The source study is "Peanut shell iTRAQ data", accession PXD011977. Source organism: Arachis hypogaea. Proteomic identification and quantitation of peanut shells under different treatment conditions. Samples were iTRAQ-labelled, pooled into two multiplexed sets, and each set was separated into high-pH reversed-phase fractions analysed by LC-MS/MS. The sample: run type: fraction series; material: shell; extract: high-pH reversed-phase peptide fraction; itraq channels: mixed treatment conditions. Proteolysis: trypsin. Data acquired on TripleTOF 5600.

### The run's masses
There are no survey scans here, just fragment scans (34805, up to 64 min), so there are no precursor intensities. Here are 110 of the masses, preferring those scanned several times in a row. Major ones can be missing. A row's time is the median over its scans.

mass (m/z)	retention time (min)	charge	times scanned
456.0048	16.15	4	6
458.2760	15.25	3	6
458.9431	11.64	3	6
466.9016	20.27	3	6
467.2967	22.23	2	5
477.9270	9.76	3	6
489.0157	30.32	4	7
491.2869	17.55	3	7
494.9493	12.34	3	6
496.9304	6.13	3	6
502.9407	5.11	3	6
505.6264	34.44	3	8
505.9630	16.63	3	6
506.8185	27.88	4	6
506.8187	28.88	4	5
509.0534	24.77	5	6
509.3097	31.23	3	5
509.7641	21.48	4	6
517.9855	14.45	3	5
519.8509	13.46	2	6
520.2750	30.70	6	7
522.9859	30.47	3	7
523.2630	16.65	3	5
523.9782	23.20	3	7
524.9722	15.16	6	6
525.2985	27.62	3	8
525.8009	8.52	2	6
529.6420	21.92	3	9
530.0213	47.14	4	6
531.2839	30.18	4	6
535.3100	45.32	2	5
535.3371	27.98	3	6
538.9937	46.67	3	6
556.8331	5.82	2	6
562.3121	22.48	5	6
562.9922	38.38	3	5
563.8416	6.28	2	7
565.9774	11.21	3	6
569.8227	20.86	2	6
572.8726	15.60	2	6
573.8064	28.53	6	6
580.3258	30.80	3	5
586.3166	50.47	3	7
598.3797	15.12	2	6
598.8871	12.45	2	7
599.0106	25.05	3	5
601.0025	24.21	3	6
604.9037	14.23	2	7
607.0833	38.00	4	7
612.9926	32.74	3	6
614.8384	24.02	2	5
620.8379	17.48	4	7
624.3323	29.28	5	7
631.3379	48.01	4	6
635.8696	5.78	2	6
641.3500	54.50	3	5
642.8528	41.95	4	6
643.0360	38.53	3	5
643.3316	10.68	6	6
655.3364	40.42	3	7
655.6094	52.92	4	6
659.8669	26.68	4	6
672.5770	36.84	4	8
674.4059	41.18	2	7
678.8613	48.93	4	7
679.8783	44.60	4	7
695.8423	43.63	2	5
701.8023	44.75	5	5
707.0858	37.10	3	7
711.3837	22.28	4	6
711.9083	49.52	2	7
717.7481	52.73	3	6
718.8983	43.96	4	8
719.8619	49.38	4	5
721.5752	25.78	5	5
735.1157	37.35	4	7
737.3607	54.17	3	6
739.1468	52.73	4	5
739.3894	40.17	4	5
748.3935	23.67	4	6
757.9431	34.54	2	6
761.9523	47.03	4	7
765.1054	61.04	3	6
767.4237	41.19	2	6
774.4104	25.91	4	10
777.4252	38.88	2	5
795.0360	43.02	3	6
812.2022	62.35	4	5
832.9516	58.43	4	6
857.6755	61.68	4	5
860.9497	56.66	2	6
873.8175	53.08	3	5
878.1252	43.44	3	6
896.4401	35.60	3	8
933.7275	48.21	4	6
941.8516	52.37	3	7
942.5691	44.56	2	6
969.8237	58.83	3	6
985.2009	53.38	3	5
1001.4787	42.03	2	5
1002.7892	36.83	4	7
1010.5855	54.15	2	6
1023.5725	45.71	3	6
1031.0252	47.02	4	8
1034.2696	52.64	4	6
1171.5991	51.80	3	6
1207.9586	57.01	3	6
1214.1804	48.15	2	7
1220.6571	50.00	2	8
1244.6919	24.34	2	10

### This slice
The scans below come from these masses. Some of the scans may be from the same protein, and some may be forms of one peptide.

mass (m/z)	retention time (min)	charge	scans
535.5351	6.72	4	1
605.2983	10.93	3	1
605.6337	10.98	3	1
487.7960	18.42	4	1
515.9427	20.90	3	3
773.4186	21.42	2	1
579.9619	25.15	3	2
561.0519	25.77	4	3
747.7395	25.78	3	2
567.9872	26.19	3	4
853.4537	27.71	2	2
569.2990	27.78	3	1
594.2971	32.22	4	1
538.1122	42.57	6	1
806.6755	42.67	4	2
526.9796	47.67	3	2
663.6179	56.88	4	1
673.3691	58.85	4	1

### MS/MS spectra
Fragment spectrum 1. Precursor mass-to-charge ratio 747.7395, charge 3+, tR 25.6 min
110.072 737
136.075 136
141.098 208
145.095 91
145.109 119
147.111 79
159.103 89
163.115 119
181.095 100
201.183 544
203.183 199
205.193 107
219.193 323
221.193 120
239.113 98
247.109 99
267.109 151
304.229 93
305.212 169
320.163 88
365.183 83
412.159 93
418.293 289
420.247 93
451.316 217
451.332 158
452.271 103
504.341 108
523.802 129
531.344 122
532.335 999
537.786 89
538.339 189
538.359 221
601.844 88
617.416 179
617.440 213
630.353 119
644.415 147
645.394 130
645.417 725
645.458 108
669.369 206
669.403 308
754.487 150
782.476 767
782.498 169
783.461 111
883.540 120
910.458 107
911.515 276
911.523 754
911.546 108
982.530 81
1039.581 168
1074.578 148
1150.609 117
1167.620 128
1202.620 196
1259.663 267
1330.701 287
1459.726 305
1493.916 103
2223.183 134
Peak annotations: y1 +K[iTRAQ8plex] 451.32 | y2 +S 538.36 | y5 +ELM 911.52 | y6 +A 982.53 | y7 +G 1039.58 | y8 +Q 1167.62 | b1 +[iTRAQ8plex]-L 418.29 | b2 +N 532.34 | b3 +I 645.42 | b4 +H 782.48 | b5 +E 911.52 | b6 +Y 1074.58 | b6 2+ 537.79 | b7 +Q 1202.62 | b8 +G 1259.66 | b9 +A 1330.70 | b10 +E 1459.73 | y8-NH3 1150.61 | a2 504.34 | a3 617.44 | a4 754.49 | internal HE-CO 239.11 | internal HE 267.11 | immonium H 110.07 | immonium Y 136.08 | cleaved tag 305.21
Top hit: [iTRAQ8plex]-LNIHEYQGAELMSK[iTRAQ8plex]
Estimated confidence: 99%
Runners-up: none

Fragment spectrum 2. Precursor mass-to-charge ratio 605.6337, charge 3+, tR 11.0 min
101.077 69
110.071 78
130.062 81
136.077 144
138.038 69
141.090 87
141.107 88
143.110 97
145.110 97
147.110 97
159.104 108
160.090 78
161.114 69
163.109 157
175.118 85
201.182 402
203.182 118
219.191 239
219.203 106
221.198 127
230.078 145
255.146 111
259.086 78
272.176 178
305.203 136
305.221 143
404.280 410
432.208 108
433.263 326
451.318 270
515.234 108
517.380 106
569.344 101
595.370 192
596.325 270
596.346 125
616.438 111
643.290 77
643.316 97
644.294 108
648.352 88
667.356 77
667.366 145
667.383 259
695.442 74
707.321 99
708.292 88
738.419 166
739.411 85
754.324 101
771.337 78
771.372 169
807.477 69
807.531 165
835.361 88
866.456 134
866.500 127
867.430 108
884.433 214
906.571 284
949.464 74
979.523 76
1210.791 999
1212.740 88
Peak annotations: y1 +R 175.12 | y2 +P 272.18 | y3 +C[Carbamidomethyl] 432.21 | y6 +QQM[Oxidation] 835.36 | b1 +[iTRAQ8plex]-Q 433.26 | b2 +Y 596.33 | b3 +A 667.37 | b4 +A 738.42 | b5 +Q 866.46 | y2-NH3 255.15 | y4-CH4SO 515.23 | y5-CH4SO 643.29 | y7-CH4SO 884.43 | immonium Y 136.08 | y5-CH4SO 13C 644.29
Top hit: [iTRAQ8plex]-QYAAQLQQM[Oxidation]C[Carbamidomethyl]PR as its M+1 isotope
Estimated confidence: 98%
Runners-up: none

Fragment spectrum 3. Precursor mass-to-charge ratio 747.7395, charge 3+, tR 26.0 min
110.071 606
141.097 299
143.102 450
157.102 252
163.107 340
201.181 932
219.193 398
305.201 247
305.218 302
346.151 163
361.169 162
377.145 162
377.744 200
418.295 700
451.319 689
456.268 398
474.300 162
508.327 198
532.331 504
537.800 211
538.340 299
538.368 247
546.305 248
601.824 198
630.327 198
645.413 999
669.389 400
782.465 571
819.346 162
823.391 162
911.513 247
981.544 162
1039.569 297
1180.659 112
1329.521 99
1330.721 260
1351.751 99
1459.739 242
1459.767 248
Same precursor as scan 1 and at about the same time. The peaks in common include scan 1's b1, b2, b3, b5, b9, b10, y1 and y7.
Peak annotations: y1 +K[iTRAQ8plex] 451.32 | y2 +S 538.34 | y3 +M 669.39 | y4 +L 782.47 | y7 +GAE 1039.57 | b1 +[iTRAQ8plex]-L 418.30 | b2 +N 532.33 | b3 +I 645.41 | b5 +HE 911.51 | b5 2+ 456.27 | b6 2+ +Y 537.80 | b7 2+ +Q 601.82 | b8 2+ +G 630.33 | b9 +A 1330.72 | b10 +E 1459.74 | immonium H 110.07
Top hit: [iTRAQ8plex]-LNIHEYQGAELMSK[iTRAQ8plex]
Estimated confidence: 99%
Runners-up: none

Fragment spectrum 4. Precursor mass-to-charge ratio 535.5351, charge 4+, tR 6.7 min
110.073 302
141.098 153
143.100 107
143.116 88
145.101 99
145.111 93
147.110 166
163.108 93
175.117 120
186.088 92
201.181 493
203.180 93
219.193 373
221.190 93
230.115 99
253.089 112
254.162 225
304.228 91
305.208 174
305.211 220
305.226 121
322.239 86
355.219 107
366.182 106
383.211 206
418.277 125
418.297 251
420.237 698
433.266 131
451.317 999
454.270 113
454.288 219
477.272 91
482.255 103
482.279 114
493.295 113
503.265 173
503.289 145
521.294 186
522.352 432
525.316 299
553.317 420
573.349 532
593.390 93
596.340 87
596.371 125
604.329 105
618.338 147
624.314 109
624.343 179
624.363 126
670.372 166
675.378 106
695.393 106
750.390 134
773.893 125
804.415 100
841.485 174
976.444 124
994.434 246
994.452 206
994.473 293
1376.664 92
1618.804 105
Peak annotations: y1 +K[iTRAQ8plex] 451.32 | y2 +A 522.35 | y3 +A 593.39 | y8 2+ 573.35 | y10 2+ +ED 695.39 | b1 +[iTRAQ8plex]-D 420.24 | b2 +T 521.29 | b4 +TQ 750.39 | b6 +ED 994.47 | b8 2+ +PR 624.31 | b9 +E 1376.66 | b11 2+ +VA 773.89 | b3-H2O 604.33 | b6-H2O 976.44 | a2 493.30 | internal PREVAA 624.34 | cleaved tag 305.21
Top hit: [iTRAQ8plex]-DTTQEDPREVAAAK[iTRAQ8plex]
Estimated confidence: 99%
Runners-up: none

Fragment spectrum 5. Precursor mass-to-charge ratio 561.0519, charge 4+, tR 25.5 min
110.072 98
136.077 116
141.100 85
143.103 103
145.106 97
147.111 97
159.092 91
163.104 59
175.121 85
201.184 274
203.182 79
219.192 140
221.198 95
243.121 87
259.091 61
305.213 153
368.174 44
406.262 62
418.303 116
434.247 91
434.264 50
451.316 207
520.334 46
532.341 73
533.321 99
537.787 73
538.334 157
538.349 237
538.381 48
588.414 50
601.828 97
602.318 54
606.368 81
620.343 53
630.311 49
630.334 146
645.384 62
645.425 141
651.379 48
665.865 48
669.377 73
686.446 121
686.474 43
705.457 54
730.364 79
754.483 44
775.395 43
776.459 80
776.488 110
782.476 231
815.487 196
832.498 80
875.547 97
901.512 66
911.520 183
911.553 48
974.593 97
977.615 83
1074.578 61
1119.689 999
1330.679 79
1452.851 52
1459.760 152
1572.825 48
Same neutral mass as scan 1, in a different charge state and at about the same time. Recurring here: scan 1's b2, b3, b4, b5, b6, b9, y1 and y2.
Peak annotations: y1 +K[iTRAQ8plex] 451.32 | y2 +S 538.35 | b1 +[iTRAQ8plex]-L 418.30 | b2 +N 532.34 | b3 +I 645.43 | b4 +H 782.48 | b5 +E 911.52 | b6 +Y 1074.58 | b7 2+ +Q 601.83 | b8 2+ +G 630.33 | b9 +A 1330.68 | b9 2+ 665.87 | b10 +E 1459.76 | b10 2+ 730.36 | b11 +L 1572.83 | y2-H2O 520.33 | y3-H2O 651.38 | a4 754.48 | immonium H 110.07 | immonium Y 136.08 | cleaved tag 305.21
Top hit: [iTRAQ8plex]-LNIHEYQGAELMSK[iTRAQ8plex]
Estimated confidence: 99%
Runners-up: none

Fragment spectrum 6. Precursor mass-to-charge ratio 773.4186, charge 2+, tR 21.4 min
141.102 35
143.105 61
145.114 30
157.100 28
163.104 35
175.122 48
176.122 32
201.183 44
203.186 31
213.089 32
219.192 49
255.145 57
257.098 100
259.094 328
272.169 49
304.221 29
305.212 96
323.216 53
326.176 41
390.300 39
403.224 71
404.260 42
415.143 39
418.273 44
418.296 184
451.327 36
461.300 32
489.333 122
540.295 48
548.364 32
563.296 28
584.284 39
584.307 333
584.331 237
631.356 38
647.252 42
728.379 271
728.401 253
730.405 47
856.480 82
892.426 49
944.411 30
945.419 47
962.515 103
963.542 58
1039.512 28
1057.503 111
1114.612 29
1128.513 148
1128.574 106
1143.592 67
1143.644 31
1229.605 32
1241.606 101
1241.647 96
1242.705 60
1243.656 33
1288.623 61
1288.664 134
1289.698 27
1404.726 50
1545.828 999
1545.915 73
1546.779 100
Peak annotations: y1 +R 175.12 | y2 +P 272.17 | y5 +PNT 584.31 | y8 +NMD 944.41 | y9 +I 1057.50 | b1 +[iTRAQ8plex]-I 418.30 | b2 +A 489.33 | b6 962.52 | y2-NH3 255.15 | y9-H2O 1039.51 | a1 390.30 | p 1545.83 | cleaved tag 305.21
Top hit: [iTRAQ8plex]-IAINMDPNTPR
Estimated confidence: 98%
Runners-up: none

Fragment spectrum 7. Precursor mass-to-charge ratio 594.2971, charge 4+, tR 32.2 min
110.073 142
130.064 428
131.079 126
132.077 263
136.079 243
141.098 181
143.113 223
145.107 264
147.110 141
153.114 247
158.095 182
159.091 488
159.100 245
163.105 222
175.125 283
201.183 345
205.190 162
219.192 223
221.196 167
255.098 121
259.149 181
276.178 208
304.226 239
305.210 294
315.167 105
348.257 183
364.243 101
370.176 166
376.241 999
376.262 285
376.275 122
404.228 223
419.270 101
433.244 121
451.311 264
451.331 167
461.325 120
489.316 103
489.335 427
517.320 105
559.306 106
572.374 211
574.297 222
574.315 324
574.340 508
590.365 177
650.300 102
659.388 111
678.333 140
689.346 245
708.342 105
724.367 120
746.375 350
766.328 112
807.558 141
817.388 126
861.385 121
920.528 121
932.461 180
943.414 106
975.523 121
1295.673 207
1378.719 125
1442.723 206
Peak annotations: y3 +QTR 404.23 | y5 +GL 574.34 | y6 +D 689.35 | y7 +G 746.38 | y8 +W 932.46 | y16 2+ 943.41 | b2 +[iTRAQ8plex]-AI 489.34 | b9 1295.67 | b10 +M[Oxidation] 1442.72 | y1-NH3 158.10 | b3-H2O 572.37 | b10-CH4SO 1378.72 | a1 348.26 | immonium W 159.09 | cleaved tag 305.21
Top hit: [iTRAQ8plex]-AITSADRFEM[Oxidation]WGDGLQTR
Estimated confidence: 90%
Runners-up: none

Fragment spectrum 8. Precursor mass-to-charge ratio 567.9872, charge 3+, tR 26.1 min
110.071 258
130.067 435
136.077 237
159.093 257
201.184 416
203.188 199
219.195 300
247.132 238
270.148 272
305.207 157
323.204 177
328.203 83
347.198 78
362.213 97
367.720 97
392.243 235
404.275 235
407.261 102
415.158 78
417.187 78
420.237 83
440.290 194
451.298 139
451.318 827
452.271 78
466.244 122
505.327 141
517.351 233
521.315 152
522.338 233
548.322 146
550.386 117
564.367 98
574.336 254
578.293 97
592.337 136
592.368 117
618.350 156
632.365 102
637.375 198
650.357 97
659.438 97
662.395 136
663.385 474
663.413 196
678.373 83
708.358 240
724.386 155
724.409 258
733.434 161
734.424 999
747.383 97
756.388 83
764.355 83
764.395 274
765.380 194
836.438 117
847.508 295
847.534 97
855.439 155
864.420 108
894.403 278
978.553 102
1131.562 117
Peak annotations: y1 +K[iTRAQ8plex] 451.32 | y3 +DA 637.38 | y4 +S 724.41 | y5 +M 855.44 | b1 +[iTRAQ8plex]-S 392.24 | b2 +L 505.33 | b3 +S 592.37 | b4 +A 663.39 | b5 +A 734.42 | b6 +L 847.51 | b7 +M 978.55 | b3-H2O 574.34 | a3 564.37
Top hit: [iTRAQ8plex]-SLSAALMSDAK[iTRAQ8plex]
Estimated confidence: 99%
Runners-up: none

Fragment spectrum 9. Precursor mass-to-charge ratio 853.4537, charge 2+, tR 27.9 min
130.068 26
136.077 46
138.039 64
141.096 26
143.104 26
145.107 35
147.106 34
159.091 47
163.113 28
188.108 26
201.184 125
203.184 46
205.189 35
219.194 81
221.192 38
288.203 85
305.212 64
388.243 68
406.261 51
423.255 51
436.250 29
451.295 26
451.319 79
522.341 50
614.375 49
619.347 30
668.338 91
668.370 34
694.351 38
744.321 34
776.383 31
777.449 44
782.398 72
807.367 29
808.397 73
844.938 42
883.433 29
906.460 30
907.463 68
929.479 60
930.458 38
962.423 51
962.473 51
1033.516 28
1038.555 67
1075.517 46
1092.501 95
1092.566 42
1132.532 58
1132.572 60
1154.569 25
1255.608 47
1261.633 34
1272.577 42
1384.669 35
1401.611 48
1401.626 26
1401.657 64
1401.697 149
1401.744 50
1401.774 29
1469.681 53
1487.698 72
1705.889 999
Peak annotations: y1 +K[iTRAQ8plex] 451.32 | y2 +Y 614.38 | y3 +Y 777.45 | y5 +NF 1038.56 | b1 +[iTRAQ8plex]-T 406.26 | b4 +FDN 782.40 | b5 +F 929.48 | b7 +YY 1255.61 | b6-NH3 1075.52 | p-NH3 2+ 844.94 | immonium Y 136.08 | cleaved tag 305.21
Top hit: [iTRAQ8plex]-TFDNFYYK[iTRAQ8plex]
Estimated confidence: 90%
Runners-up: none

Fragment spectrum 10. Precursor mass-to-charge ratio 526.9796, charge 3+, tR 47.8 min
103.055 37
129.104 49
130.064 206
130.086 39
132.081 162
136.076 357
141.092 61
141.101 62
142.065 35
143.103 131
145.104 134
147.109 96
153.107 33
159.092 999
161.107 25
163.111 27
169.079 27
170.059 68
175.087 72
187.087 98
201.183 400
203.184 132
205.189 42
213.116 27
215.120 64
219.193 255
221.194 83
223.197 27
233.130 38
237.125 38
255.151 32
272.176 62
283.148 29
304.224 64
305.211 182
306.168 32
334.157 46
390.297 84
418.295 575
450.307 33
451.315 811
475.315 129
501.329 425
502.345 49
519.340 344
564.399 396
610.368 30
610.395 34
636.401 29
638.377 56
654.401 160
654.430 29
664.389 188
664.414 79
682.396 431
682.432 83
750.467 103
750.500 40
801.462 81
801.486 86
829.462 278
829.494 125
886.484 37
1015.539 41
Peak annotations: y1 +K[iTRAQ8plex] 451.32 | y2 +I 564.40 | y3 +W 750.47 | b1 +[iTRAQ8plex]-I 418.30 | b2 +T 519.34 | b3 +Y 682.40 | b4 +F 829.46 | b5 +W 1015.54 | b2-H2O 501.33 | b3-H2O 664.39 | a1 390.30 | a3 654.40 | immonium Y 136.08 | immonium W 159.09 | cleaved tag 305.21
Top hit: [iTRAQ8plex]-ITYFWIK[iTRAQ8plex]
Estimated confidence: 99%
Runners-up: none

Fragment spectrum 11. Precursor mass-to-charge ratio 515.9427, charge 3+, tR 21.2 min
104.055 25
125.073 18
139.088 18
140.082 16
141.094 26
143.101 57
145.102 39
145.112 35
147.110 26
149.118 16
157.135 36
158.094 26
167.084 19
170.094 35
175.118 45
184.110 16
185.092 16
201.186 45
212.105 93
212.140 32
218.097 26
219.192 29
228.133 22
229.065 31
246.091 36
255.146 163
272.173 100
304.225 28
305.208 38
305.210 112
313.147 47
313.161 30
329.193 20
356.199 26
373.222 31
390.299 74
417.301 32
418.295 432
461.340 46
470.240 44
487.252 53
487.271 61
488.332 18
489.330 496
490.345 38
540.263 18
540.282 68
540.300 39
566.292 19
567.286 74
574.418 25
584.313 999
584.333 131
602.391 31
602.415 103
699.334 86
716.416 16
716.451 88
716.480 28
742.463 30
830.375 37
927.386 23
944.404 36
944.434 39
Same neutral mass as scan 6, in a different charge state and at about the same time. The peaks in common include scan 6's b1, b2, y1, y2 and y5.
Peak annotations: y1 +R 175.12 | y2 +P 272.17 | y3 +T 373.22 | y4 +N 487.27 | y5 +P 584.31 | y6 +D 699.33 | y7 +M 830.38 | y8 +N 944.43 | b1 +[iTRAQ8plex]-I 418.30 | b2 +A 489.33 | b3 +I 602.42 | b4 +N 716.45 | y1-NH3 158.09 | y2-NH3 255.15 | y3-NH3 356.20 | y4-NH3 470.24 | y5-NH3 567.29 | y8-NH3 927.39 | a1 390.30 | a2 461.34 | a3 574.42 | internal IN 228.13 | internal NM 246.09 | internal PNT 313.15 | immonium M 104.06 | cleaved tag 305.21
Top hit: [iTRAQ8plex]-IAINMDPNTPR
Estimated confidence: 99%
Runners-up: none

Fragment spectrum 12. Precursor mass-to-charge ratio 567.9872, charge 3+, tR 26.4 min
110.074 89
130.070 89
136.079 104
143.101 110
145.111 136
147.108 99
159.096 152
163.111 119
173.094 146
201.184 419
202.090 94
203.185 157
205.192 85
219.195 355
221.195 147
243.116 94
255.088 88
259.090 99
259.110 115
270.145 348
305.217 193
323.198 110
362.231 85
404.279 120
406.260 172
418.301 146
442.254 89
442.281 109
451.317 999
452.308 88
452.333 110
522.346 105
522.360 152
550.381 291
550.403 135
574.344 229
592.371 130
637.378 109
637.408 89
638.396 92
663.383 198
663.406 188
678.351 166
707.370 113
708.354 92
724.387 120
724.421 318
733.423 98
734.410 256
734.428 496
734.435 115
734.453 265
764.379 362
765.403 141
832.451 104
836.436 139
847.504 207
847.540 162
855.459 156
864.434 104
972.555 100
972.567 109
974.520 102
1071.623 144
Same precursor as scan 8 and at about the same time. Recurring here: that scan's b3, b5, b6, y1, y3 and y4.
Peak annotations: y1 +K[iTRAQ8plex] 451.32 | y2 +A 522.36 | y3 +D 637.38 | y4 +S 724.42 | y5 +M 855.46 | b3 +[iTRAQ8plex]-SLS 592.37 | b4 +A 663.41 | b5 +A 734.44 | b6 +L 847.50 | b3-H2O 574.34
Top hit: [iTRAQ8plex]-SLSAALMSDAK[iTRAQ8plex]
Estimated confidence: 98%
Runners-up: none

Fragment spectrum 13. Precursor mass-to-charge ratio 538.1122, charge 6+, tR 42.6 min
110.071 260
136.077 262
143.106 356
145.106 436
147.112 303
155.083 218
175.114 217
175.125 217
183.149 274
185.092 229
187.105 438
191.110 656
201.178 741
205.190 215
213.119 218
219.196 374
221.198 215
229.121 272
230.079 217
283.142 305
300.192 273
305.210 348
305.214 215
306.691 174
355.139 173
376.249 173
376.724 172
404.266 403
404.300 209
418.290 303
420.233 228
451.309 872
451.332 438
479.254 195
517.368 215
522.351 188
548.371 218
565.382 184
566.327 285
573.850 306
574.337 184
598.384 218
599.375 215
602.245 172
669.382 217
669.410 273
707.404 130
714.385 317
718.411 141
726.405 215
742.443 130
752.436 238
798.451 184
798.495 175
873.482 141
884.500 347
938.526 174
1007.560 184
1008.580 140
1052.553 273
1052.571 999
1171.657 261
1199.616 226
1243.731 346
Peak annotations: y1 +K[iTRAQ8plex] 451.31 | y2 +F 598.38 | y4 +EA 798.45 | b1 +[iTRAQ8plex]-L 418.29 | b3 2+ +HG 306.69 | b4 +G 669.41 | b7 +TPA 938.53 | b8 +N 1052.57 | b11 2+ +FLD 714.39 | b5-H2O 752.44 | b5-H2O 2+ 376.72 | immonium H 110.07 | cleaved tag 305.21
Top hit: [iTRAQ8plex]-LHGGTPANFLDVGGN[Deamidated]ASEGQVVEAFK[iTRAQ8plex]
Estimated confidence: 40%
Runners-up: [iTRAQ8plex]-LHGGTPANFLDVGGNASEGQVVEAFK[iTRAQ8plex] as its M+1 isotope 30%; [iTRAQ8plex]-LHGGTPANFLDVGGNASEGQ[Deamidated]VVEAFK[iTRAQ8plex] 10%; something else 20%
The 1 Da shift has two readings: isotope or deamidation.

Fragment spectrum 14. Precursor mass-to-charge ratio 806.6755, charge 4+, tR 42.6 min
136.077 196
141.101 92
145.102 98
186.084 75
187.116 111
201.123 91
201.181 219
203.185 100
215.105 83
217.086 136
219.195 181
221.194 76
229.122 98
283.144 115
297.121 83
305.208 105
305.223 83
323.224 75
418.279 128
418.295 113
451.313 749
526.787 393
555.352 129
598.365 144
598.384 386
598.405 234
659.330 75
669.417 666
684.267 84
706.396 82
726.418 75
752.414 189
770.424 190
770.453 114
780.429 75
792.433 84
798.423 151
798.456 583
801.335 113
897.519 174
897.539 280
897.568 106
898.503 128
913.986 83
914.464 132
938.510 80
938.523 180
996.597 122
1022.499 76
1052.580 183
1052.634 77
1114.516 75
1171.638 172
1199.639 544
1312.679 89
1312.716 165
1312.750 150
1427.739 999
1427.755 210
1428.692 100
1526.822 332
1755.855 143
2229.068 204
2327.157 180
Peak annotations: y1 +K[iTRAQ8plex] 451.31 | y2 +F 598.38 | y3 +A 669.42 | y4 +E 798.46 | y5 +V 897.54 | y6 +V 996.60 | b1 +[iTRAQ8plex]-L 418.30 | b2 +H 555.35 | b5 +GGT 770.45 | b7 +PA 938.52 | b8 +N 1052.58 | b8 2+ 526.79 | b9 +F 1199.64 | b10 +L 1312.72 | b11 +D 1427.76 | b12 +V 1526.82 | b13 2+ +G 792.43
Top hit: [iTRAQ8plex]-LHGGTPANFLDVGGNASEGQVVEAFK[iTRAQ8plex] as its M+1 isotope
Estimated confidence: 65%
Runners-up: [iTRAQ8plex]-LHGGTPANFLDVGGN[Deamidated]ASEGQVVEAFK[iTRAQ8plex] 20%; something else 15%
The 1 Da shift has two readings: isotope or deamidation.

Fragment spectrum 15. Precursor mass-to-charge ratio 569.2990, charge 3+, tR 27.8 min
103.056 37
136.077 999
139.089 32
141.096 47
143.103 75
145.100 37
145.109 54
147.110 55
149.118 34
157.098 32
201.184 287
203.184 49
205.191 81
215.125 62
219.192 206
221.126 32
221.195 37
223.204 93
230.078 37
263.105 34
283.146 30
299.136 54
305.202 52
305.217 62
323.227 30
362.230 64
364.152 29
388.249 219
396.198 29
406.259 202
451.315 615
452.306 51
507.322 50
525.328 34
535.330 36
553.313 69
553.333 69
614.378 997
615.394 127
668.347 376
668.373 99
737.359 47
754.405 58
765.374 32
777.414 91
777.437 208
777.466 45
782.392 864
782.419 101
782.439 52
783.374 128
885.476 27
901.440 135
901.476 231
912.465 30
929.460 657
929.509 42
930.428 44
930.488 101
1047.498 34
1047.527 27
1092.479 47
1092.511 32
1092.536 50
Same neutral mass as scan 9, at another charge and at about the same time. Recurring here: scan 9's b1, b4, b5, y1, y2 and y3.
Peak annotations: y1 +K[iTRAQ8plex] 451.32 | y2 +Y 614.38 | y3 +Y 777.44 | b1 +[iTRAQ8plex]-T 406.26 | b2 +F 553.33 | b3 +D 668.35 | b4 +N 782.39 | b5 +F 929.46 | b6 +Y 1092.54 | b4-NH3 765.37 | a2 525.33 | internal DN 230.08 | immonium Y 136.08
Top hit: [iTRAQ8plex]-TFDNFYYK[iTRAQ8plex]
Estimated confidence: 99%
Runners-up: none

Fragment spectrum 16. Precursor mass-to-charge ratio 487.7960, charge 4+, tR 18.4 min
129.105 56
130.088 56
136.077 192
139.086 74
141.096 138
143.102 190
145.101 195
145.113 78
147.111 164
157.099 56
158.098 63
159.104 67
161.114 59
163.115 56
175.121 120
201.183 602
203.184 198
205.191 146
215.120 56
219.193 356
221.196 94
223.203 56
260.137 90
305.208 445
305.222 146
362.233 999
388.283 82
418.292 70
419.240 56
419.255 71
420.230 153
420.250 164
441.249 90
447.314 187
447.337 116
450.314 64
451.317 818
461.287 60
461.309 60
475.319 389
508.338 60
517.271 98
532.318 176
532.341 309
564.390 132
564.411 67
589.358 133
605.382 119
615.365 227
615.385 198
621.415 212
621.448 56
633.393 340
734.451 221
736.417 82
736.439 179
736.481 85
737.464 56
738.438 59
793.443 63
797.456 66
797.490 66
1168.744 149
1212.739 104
Peak annotations: y1 +K[iTRAQ8plex] 451.32 | y2 +L 564.41 | y3 +G 621.42 | y4 +N[Deamidated] 736.44 | y5 +K[iTRAQ8plex] 1168.74 | b1 +[iTRAQ8plex]-G 362.23 | b2 +L 475.32 | b3 +G 532.34 | b4 +T 633.39 | b6 +FK[iTRAQ8plex] 1212.74 | b4-H2O 615.39 | internal GTFK[iTRAQ8plex] 738.44
Top hit: [iTRAQ8plex]-GLGTFK[iTRAQ8plex]N[Deamidated]GLK[iTRAQ8plex]
Estimated confidence: 98%
Runners-up: none

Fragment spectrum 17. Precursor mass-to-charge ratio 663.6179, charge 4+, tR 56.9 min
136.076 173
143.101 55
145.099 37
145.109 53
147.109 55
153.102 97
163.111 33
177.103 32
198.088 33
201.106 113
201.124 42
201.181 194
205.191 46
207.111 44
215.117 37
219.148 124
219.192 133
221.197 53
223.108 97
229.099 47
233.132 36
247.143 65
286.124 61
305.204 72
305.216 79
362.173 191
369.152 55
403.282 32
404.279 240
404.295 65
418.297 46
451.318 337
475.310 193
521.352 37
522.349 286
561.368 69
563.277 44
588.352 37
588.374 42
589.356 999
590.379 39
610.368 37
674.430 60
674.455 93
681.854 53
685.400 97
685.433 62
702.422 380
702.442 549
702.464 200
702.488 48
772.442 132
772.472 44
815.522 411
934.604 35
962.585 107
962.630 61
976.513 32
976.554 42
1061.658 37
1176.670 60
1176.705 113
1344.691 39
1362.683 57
Peak annotations: y1 +K[iTRAQ8plex] 451.32 | y2 +A 522.35 | y3 +Y 685.40 | y4 +S 772.44 | y6 +GF 976.55 | y10 1362.68 | y10 2+ 681.85 | b1 +[iTRAQ8plex]-V 404.28 | b2 +A 475.31 | b3 +N 589.36 | b4 +I 702.44 | b5 +I 815.52 | b6 +F 962.59 | b7 +V 1061.66 | b8 +D 1176.71 | y10-H2O 1344.69 | a3 561.37 | internal PM-CO 201.11 | internal FV-CO 219.15 | internal PM 229.10 | internal FV 247.14 | immonium Y 136.08
Top hit: [iTRAQ8plex]-VANIIFVDLPMGTGFSYAK[iTRAQ8plex]
Estimated confidence: 99%
Runners-up: none

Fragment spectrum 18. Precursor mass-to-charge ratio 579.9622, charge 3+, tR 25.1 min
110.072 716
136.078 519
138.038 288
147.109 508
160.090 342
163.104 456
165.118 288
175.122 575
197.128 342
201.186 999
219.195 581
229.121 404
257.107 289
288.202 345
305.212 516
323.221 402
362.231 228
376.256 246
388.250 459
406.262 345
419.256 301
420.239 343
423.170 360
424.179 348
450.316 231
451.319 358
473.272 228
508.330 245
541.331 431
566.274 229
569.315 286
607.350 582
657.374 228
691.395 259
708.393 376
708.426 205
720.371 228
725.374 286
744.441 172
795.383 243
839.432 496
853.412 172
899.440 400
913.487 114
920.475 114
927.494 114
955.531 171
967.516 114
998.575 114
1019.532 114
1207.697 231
Peak annotations: y1 +R 175.12 | y2 +I 288.20 | y5 +FAT 607.35 | y6 +T 708.39 | y7 +M 839.43 | y8 +Q 967.52 | b1 +[iTRAQ8plex]-T 406.26 | b2 +Y 569.32 | b5 +SN[Deamidated]Q 899.44 | a2 541.33 | immonium Y 136.08 | cleaved tag 305.21
Top hit: [iTRAQ8plex]-TYSN[Deamidated]QMTFATIR
Estimated confidence: 55%
Runners-up: [iTRAQ8plex]-TYSNQ[Deamidated]MTFATIR 30%

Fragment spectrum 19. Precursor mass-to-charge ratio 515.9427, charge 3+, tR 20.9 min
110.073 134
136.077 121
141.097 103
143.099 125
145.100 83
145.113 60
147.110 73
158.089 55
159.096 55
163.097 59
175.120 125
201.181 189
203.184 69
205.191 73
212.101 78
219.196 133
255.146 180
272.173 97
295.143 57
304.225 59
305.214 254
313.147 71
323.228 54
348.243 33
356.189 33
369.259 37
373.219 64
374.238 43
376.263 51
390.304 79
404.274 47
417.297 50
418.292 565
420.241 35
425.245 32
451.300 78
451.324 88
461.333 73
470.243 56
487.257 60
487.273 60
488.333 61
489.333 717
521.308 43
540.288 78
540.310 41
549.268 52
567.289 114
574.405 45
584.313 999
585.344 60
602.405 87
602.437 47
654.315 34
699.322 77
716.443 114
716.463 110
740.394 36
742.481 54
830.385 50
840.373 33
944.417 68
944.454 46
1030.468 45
Same precursor as scan 11 and at about the same time. Recurring here: that scan's b2, b4, y1, y2, y3, y5, y7 and y8.
Peak annotations: y1 +R 175.12 | y2 +P 272.17 | y3 +T 373.22 | y4 +N 487.26 | y5 +P 584.31 | y7 +MD 830.39 | y8 +N 944.42 | b1 +[iTRAQ8plex]-I 418.29 | b2 +A 489.33 | b4 +IN 716.46 | y2-NH3 255.15 | y3-NH3 356.19 | y4-NH3 470.24 | y5-NH3 567.29 | a1 390.30 | a2 461.33 | internal PN 212.10 | cleaved tag 305.21
Top hit: [iTRAQ8plex]-IAINMDPNTPR
Estimated confidence: 99%
Runners-up: none

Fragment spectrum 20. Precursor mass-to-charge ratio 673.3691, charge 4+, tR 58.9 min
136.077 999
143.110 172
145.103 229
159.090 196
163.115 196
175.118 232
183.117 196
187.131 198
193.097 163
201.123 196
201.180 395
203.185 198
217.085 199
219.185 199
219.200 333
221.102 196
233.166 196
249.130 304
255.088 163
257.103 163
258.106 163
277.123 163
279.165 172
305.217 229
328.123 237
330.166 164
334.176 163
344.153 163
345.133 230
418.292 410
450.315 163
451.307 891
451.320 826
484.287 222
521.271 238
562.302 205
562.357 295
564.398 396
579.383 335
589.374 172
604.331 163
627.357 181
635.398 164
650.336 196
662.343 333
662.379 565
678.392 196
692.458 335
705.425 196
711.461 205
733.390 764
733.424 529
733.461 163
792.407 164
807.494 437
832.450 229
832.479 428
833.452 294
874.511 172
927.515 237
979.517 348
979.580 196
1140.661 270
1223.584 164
Peak annotations: y1 +K[iTRAQ8plex] 451.32 | y2 +Q 579.38 | y3 +L 692.46 | y4 +D 807.49 | y7 +GYI 1140.66 | b1 +[iTRAQ8plex]-L 418.29 | b3 +ED 662.38 | b4 +A 733.39 | b5 +V 832.48 | y2-NH3 562.36 | internal DTI 330.17 | internal IGY 334.18 | immonium Y 136.08 | cleaved tag 305.22
Top hit: [iTRAQ8plex]-LEDAVFEDTIIGYIDLQK[iTRAQ8plex]
Estimated confidence: 99%
Runners-up: none

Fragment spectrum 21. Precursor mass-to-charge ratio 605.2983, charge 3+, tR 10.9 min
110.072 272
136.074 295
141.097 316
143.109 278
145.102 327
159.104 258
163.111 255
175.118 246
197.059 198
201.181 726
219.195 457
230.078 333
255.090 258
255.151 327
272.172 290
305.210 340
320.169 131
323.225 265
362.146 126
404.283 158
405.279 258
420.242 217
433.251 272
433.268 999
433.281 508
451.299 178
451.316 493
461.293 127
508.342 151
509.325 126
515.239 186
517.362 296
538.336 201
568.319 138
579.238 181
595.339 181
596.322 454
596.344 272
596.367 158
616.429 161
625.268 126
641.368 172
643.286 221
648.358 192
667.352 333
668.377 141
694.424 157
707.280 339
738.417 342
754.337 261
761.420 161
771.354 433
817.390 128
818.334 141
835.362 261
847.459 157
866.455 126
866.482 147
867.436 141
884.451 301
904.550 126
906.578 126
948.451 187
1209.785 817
Peak annotations: y1 +R 175.12 | y2 +P 272.17 | y4 +M[Oxidation]C[Carbamidomethyl] 579.24 | y6 +QQ 835.36 | y7 +L 948.45 | b1 +[iTRAQ8plex]-Q 433.27 | b2 +Y 596.34 | b4 +AA 738.42 | b5 +Q 866.46 | y4-CH4SO 515.24 | y6-CH4SO 771.35 | y6-NH3 818.33 | a1 405.28 | immonium Y 136.07
Top hit: [iTRAQ8plex]-QYAAQLQQM[Oxidation]C[Carbamidomethyl]PR
Estimated confidence: 99%
Runners-up: none

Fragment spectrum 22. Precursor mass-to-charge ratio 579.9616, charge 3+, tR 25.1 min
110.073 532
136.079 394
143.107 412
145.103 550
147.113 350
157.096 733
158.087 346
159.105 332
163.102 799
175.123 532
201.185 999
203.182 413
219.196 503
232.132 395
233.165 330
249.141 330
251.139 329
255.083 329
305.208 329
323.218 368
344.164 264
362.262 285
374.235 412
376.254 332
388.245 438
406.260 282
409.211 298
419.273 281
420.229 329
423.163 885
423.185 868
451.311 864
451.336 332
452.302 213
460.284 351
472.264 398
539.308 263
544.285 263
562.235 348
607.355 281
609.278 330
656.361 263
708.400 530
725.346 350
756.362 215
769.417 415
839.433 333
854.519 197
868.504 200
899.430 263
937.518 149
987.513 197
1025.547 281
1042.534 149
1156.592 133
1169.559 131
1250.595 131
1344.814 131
Peak annotations: y4 460.28 | y5 +F 607.36 | y6 +T 708.40 | y7 +M 839.43 | y7 2+ 420.23 | y10 +SN[Deamidated]Q 1169.56 | b1 +[iTRAQ8plex]-T 406.26 | b3 +YS 656.36 | b5 +N[Deamidated]Q 899.43
Top hit: [iTRAQ8plex]-TYSN[Deamidated]QMTFATIR
Estimated confidence: 55%
Runners-up: [iTRAQ8plex]-TYSNQ[Deamidated]MTFATIR 25%; something else 20%

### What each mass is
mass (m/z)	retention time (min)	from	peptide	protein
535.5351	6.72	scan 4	[iTRAQ8plex]-DTTQEDPREVAAAK[iTRAQ8plex]	Succinate--CoA ligase [ADP-forming] subunit beta, mitochondrial (A0A445EGP6)
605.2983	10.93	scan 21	[iTRAQ8plex]-QYAAQLQQM[Oxidation]C[Carbamidomethyl]PR	Peroxidase (A0A445ETI3)
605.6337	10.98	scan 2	[iTRAQ8plex]-QYAAQLQQM[Oxidation]C[Carbamidomethyl]PR as its M+1 isotope	Peroxidase (A0A445ETI3)
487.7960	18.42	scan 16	[iTRAQ8plex]-GLGTFK[iTRAQ8plex]N[Deamidated]GLK[iTRAQ8plex]	Succinate--CoA ligase [ADP-forming] subunit beta, mitochondrial (A0A445EGP6)
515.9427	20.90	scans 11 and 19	[iTRAQ8plex]-IAINMDPNTPR	Peroxidase (A0A445ETI3)
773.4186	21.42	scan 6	[iTRAQ8plex]-IAINMDPNTPR	Peroxidase (A0A445ETI3)
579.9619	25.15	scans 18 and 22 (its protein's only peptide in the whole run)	[iTRAQ8plex]-TYSN[Deamidated]QMTFATIR (uncertain)	Serine carboxypeptidase-like (A0A445EBI8) (rests on one peptide)
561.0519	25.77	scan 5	[iTRAQ8plex]-LNIHEYQGAELMSK[iTRAQ8plex]	Succinate--CoA ligase [ADP-forming] subunit beta, mitochondrial (A0A445EGP6)
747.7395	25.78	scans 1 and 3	[iTRAQ8plex]-LNIHEYQGAELMSK[iTRAQ8plex]	Succinate--CoA ligase [ADP-forming] subunit beta, mitochondrial (A0A445EGP6)
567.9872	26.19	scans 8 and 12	[iTRAQ8plex]-SLSAALMSDAK[iTRAQ8plex]	Thylakoid lumenal 17.4 kDa protein (A0A445BSA5)
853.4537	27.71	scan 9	[iTRAQ8plex]-TFDNFYYK[iTRAQ8plex]	Peroxidase (A0A445ETI3)
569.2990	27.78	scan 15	[iTRAQ8plex]-TFDNFYYK[iTRAQ8plex]	Peroxidase (A0A445ETI3)
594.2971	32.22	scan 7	[iTRAQ8plex]-AITSADRFEM[Oxidation]WGDGLQTR	NAD-dependent epimerase/dehydratase domain-containing protein (A0A445CNY6)
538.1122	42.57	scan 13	[iTRAQ8plex]-LHGGTPANFLDVGGN[Deamidated]ASEGQVVEAFK[iTRAQ8plex] (only a guess)	Succinate--CoA ligase [ADP-forming] subunit beta, mitochondrial (A0A445EGP6), if the peptide is right
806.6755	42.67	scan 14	[iTRAQ8plex]-LHGGTPANFLDVGGNASEGQVVEAFK[iTRAQ8plex] as its M+1 isotope (uncertain)	Succinate--CoA ligase [ADP-forming] subunit beta, mitochondrial (A0A445EGP6)
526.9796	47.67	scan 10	[iTRAQ8plex]-ITYFWIK[iTRAQ8plex]	NAD-dependent epimerase/dehydratase domain-containing protein (A0A445CNY6)
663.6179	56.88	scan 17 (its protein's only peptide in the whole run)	[iTRAQ8plex]-VANIIFVDLPMGTGFSYAK[iTRAQ8plex]	Serine carboxypeptidase-like (A0A445EBI8) (rests on one peptide)
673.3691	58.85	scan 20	[iTRAQ8plex]-LEDAVFEDTIIGYIDLQK[iTRAQ8plex]	Thylakoid lumenal 17.4 kDa protein (A0A445BSA5)

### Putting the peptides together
- Scans 1, 3, 4, 5, 14 and 16: 4 peptides of Succinate--CoA ligase [ADP-forming] subunit beta, mitochondrial (Ahy_A02g009260, A0A445EGP6). These scans cover residues 28-41, 84-93, 269-282 and 313-338 of its 421 residues. Scan 13 may belong here too.
- Scans 2, 6, 9, 11, 15, 19 and 21: 3 peptides of Peroxidase (Ahy_A01g003432, A0A445ETI3). These scans cover residues 224-235 and 241-259 of its 325 residues.
- Scans 7 and 10: 2 peptides of NAD-dependent epimerase/dehydratase domain-containing protein (Ahy_A06g027525, A0A445CNY6). These scans cover residues 225-242 and 330-336 of its 376 residues.
- Scans 8, 12 and 20: 2 peptides of Thylakoid lumenal 17.4 kDa protein (Ahy_A08g037986, A0A445BSA5). These scans cover residues 156-166 and 227-244 of its 263 residues.
- Scans 17 and 18: 2 peptides of Serine carboxypeptidase-like (Ahy_A02g007121, A0A445EBI8). These scans cover residues 127-145 and 431-442 of its 469 residues. Scan 22 may belong here too.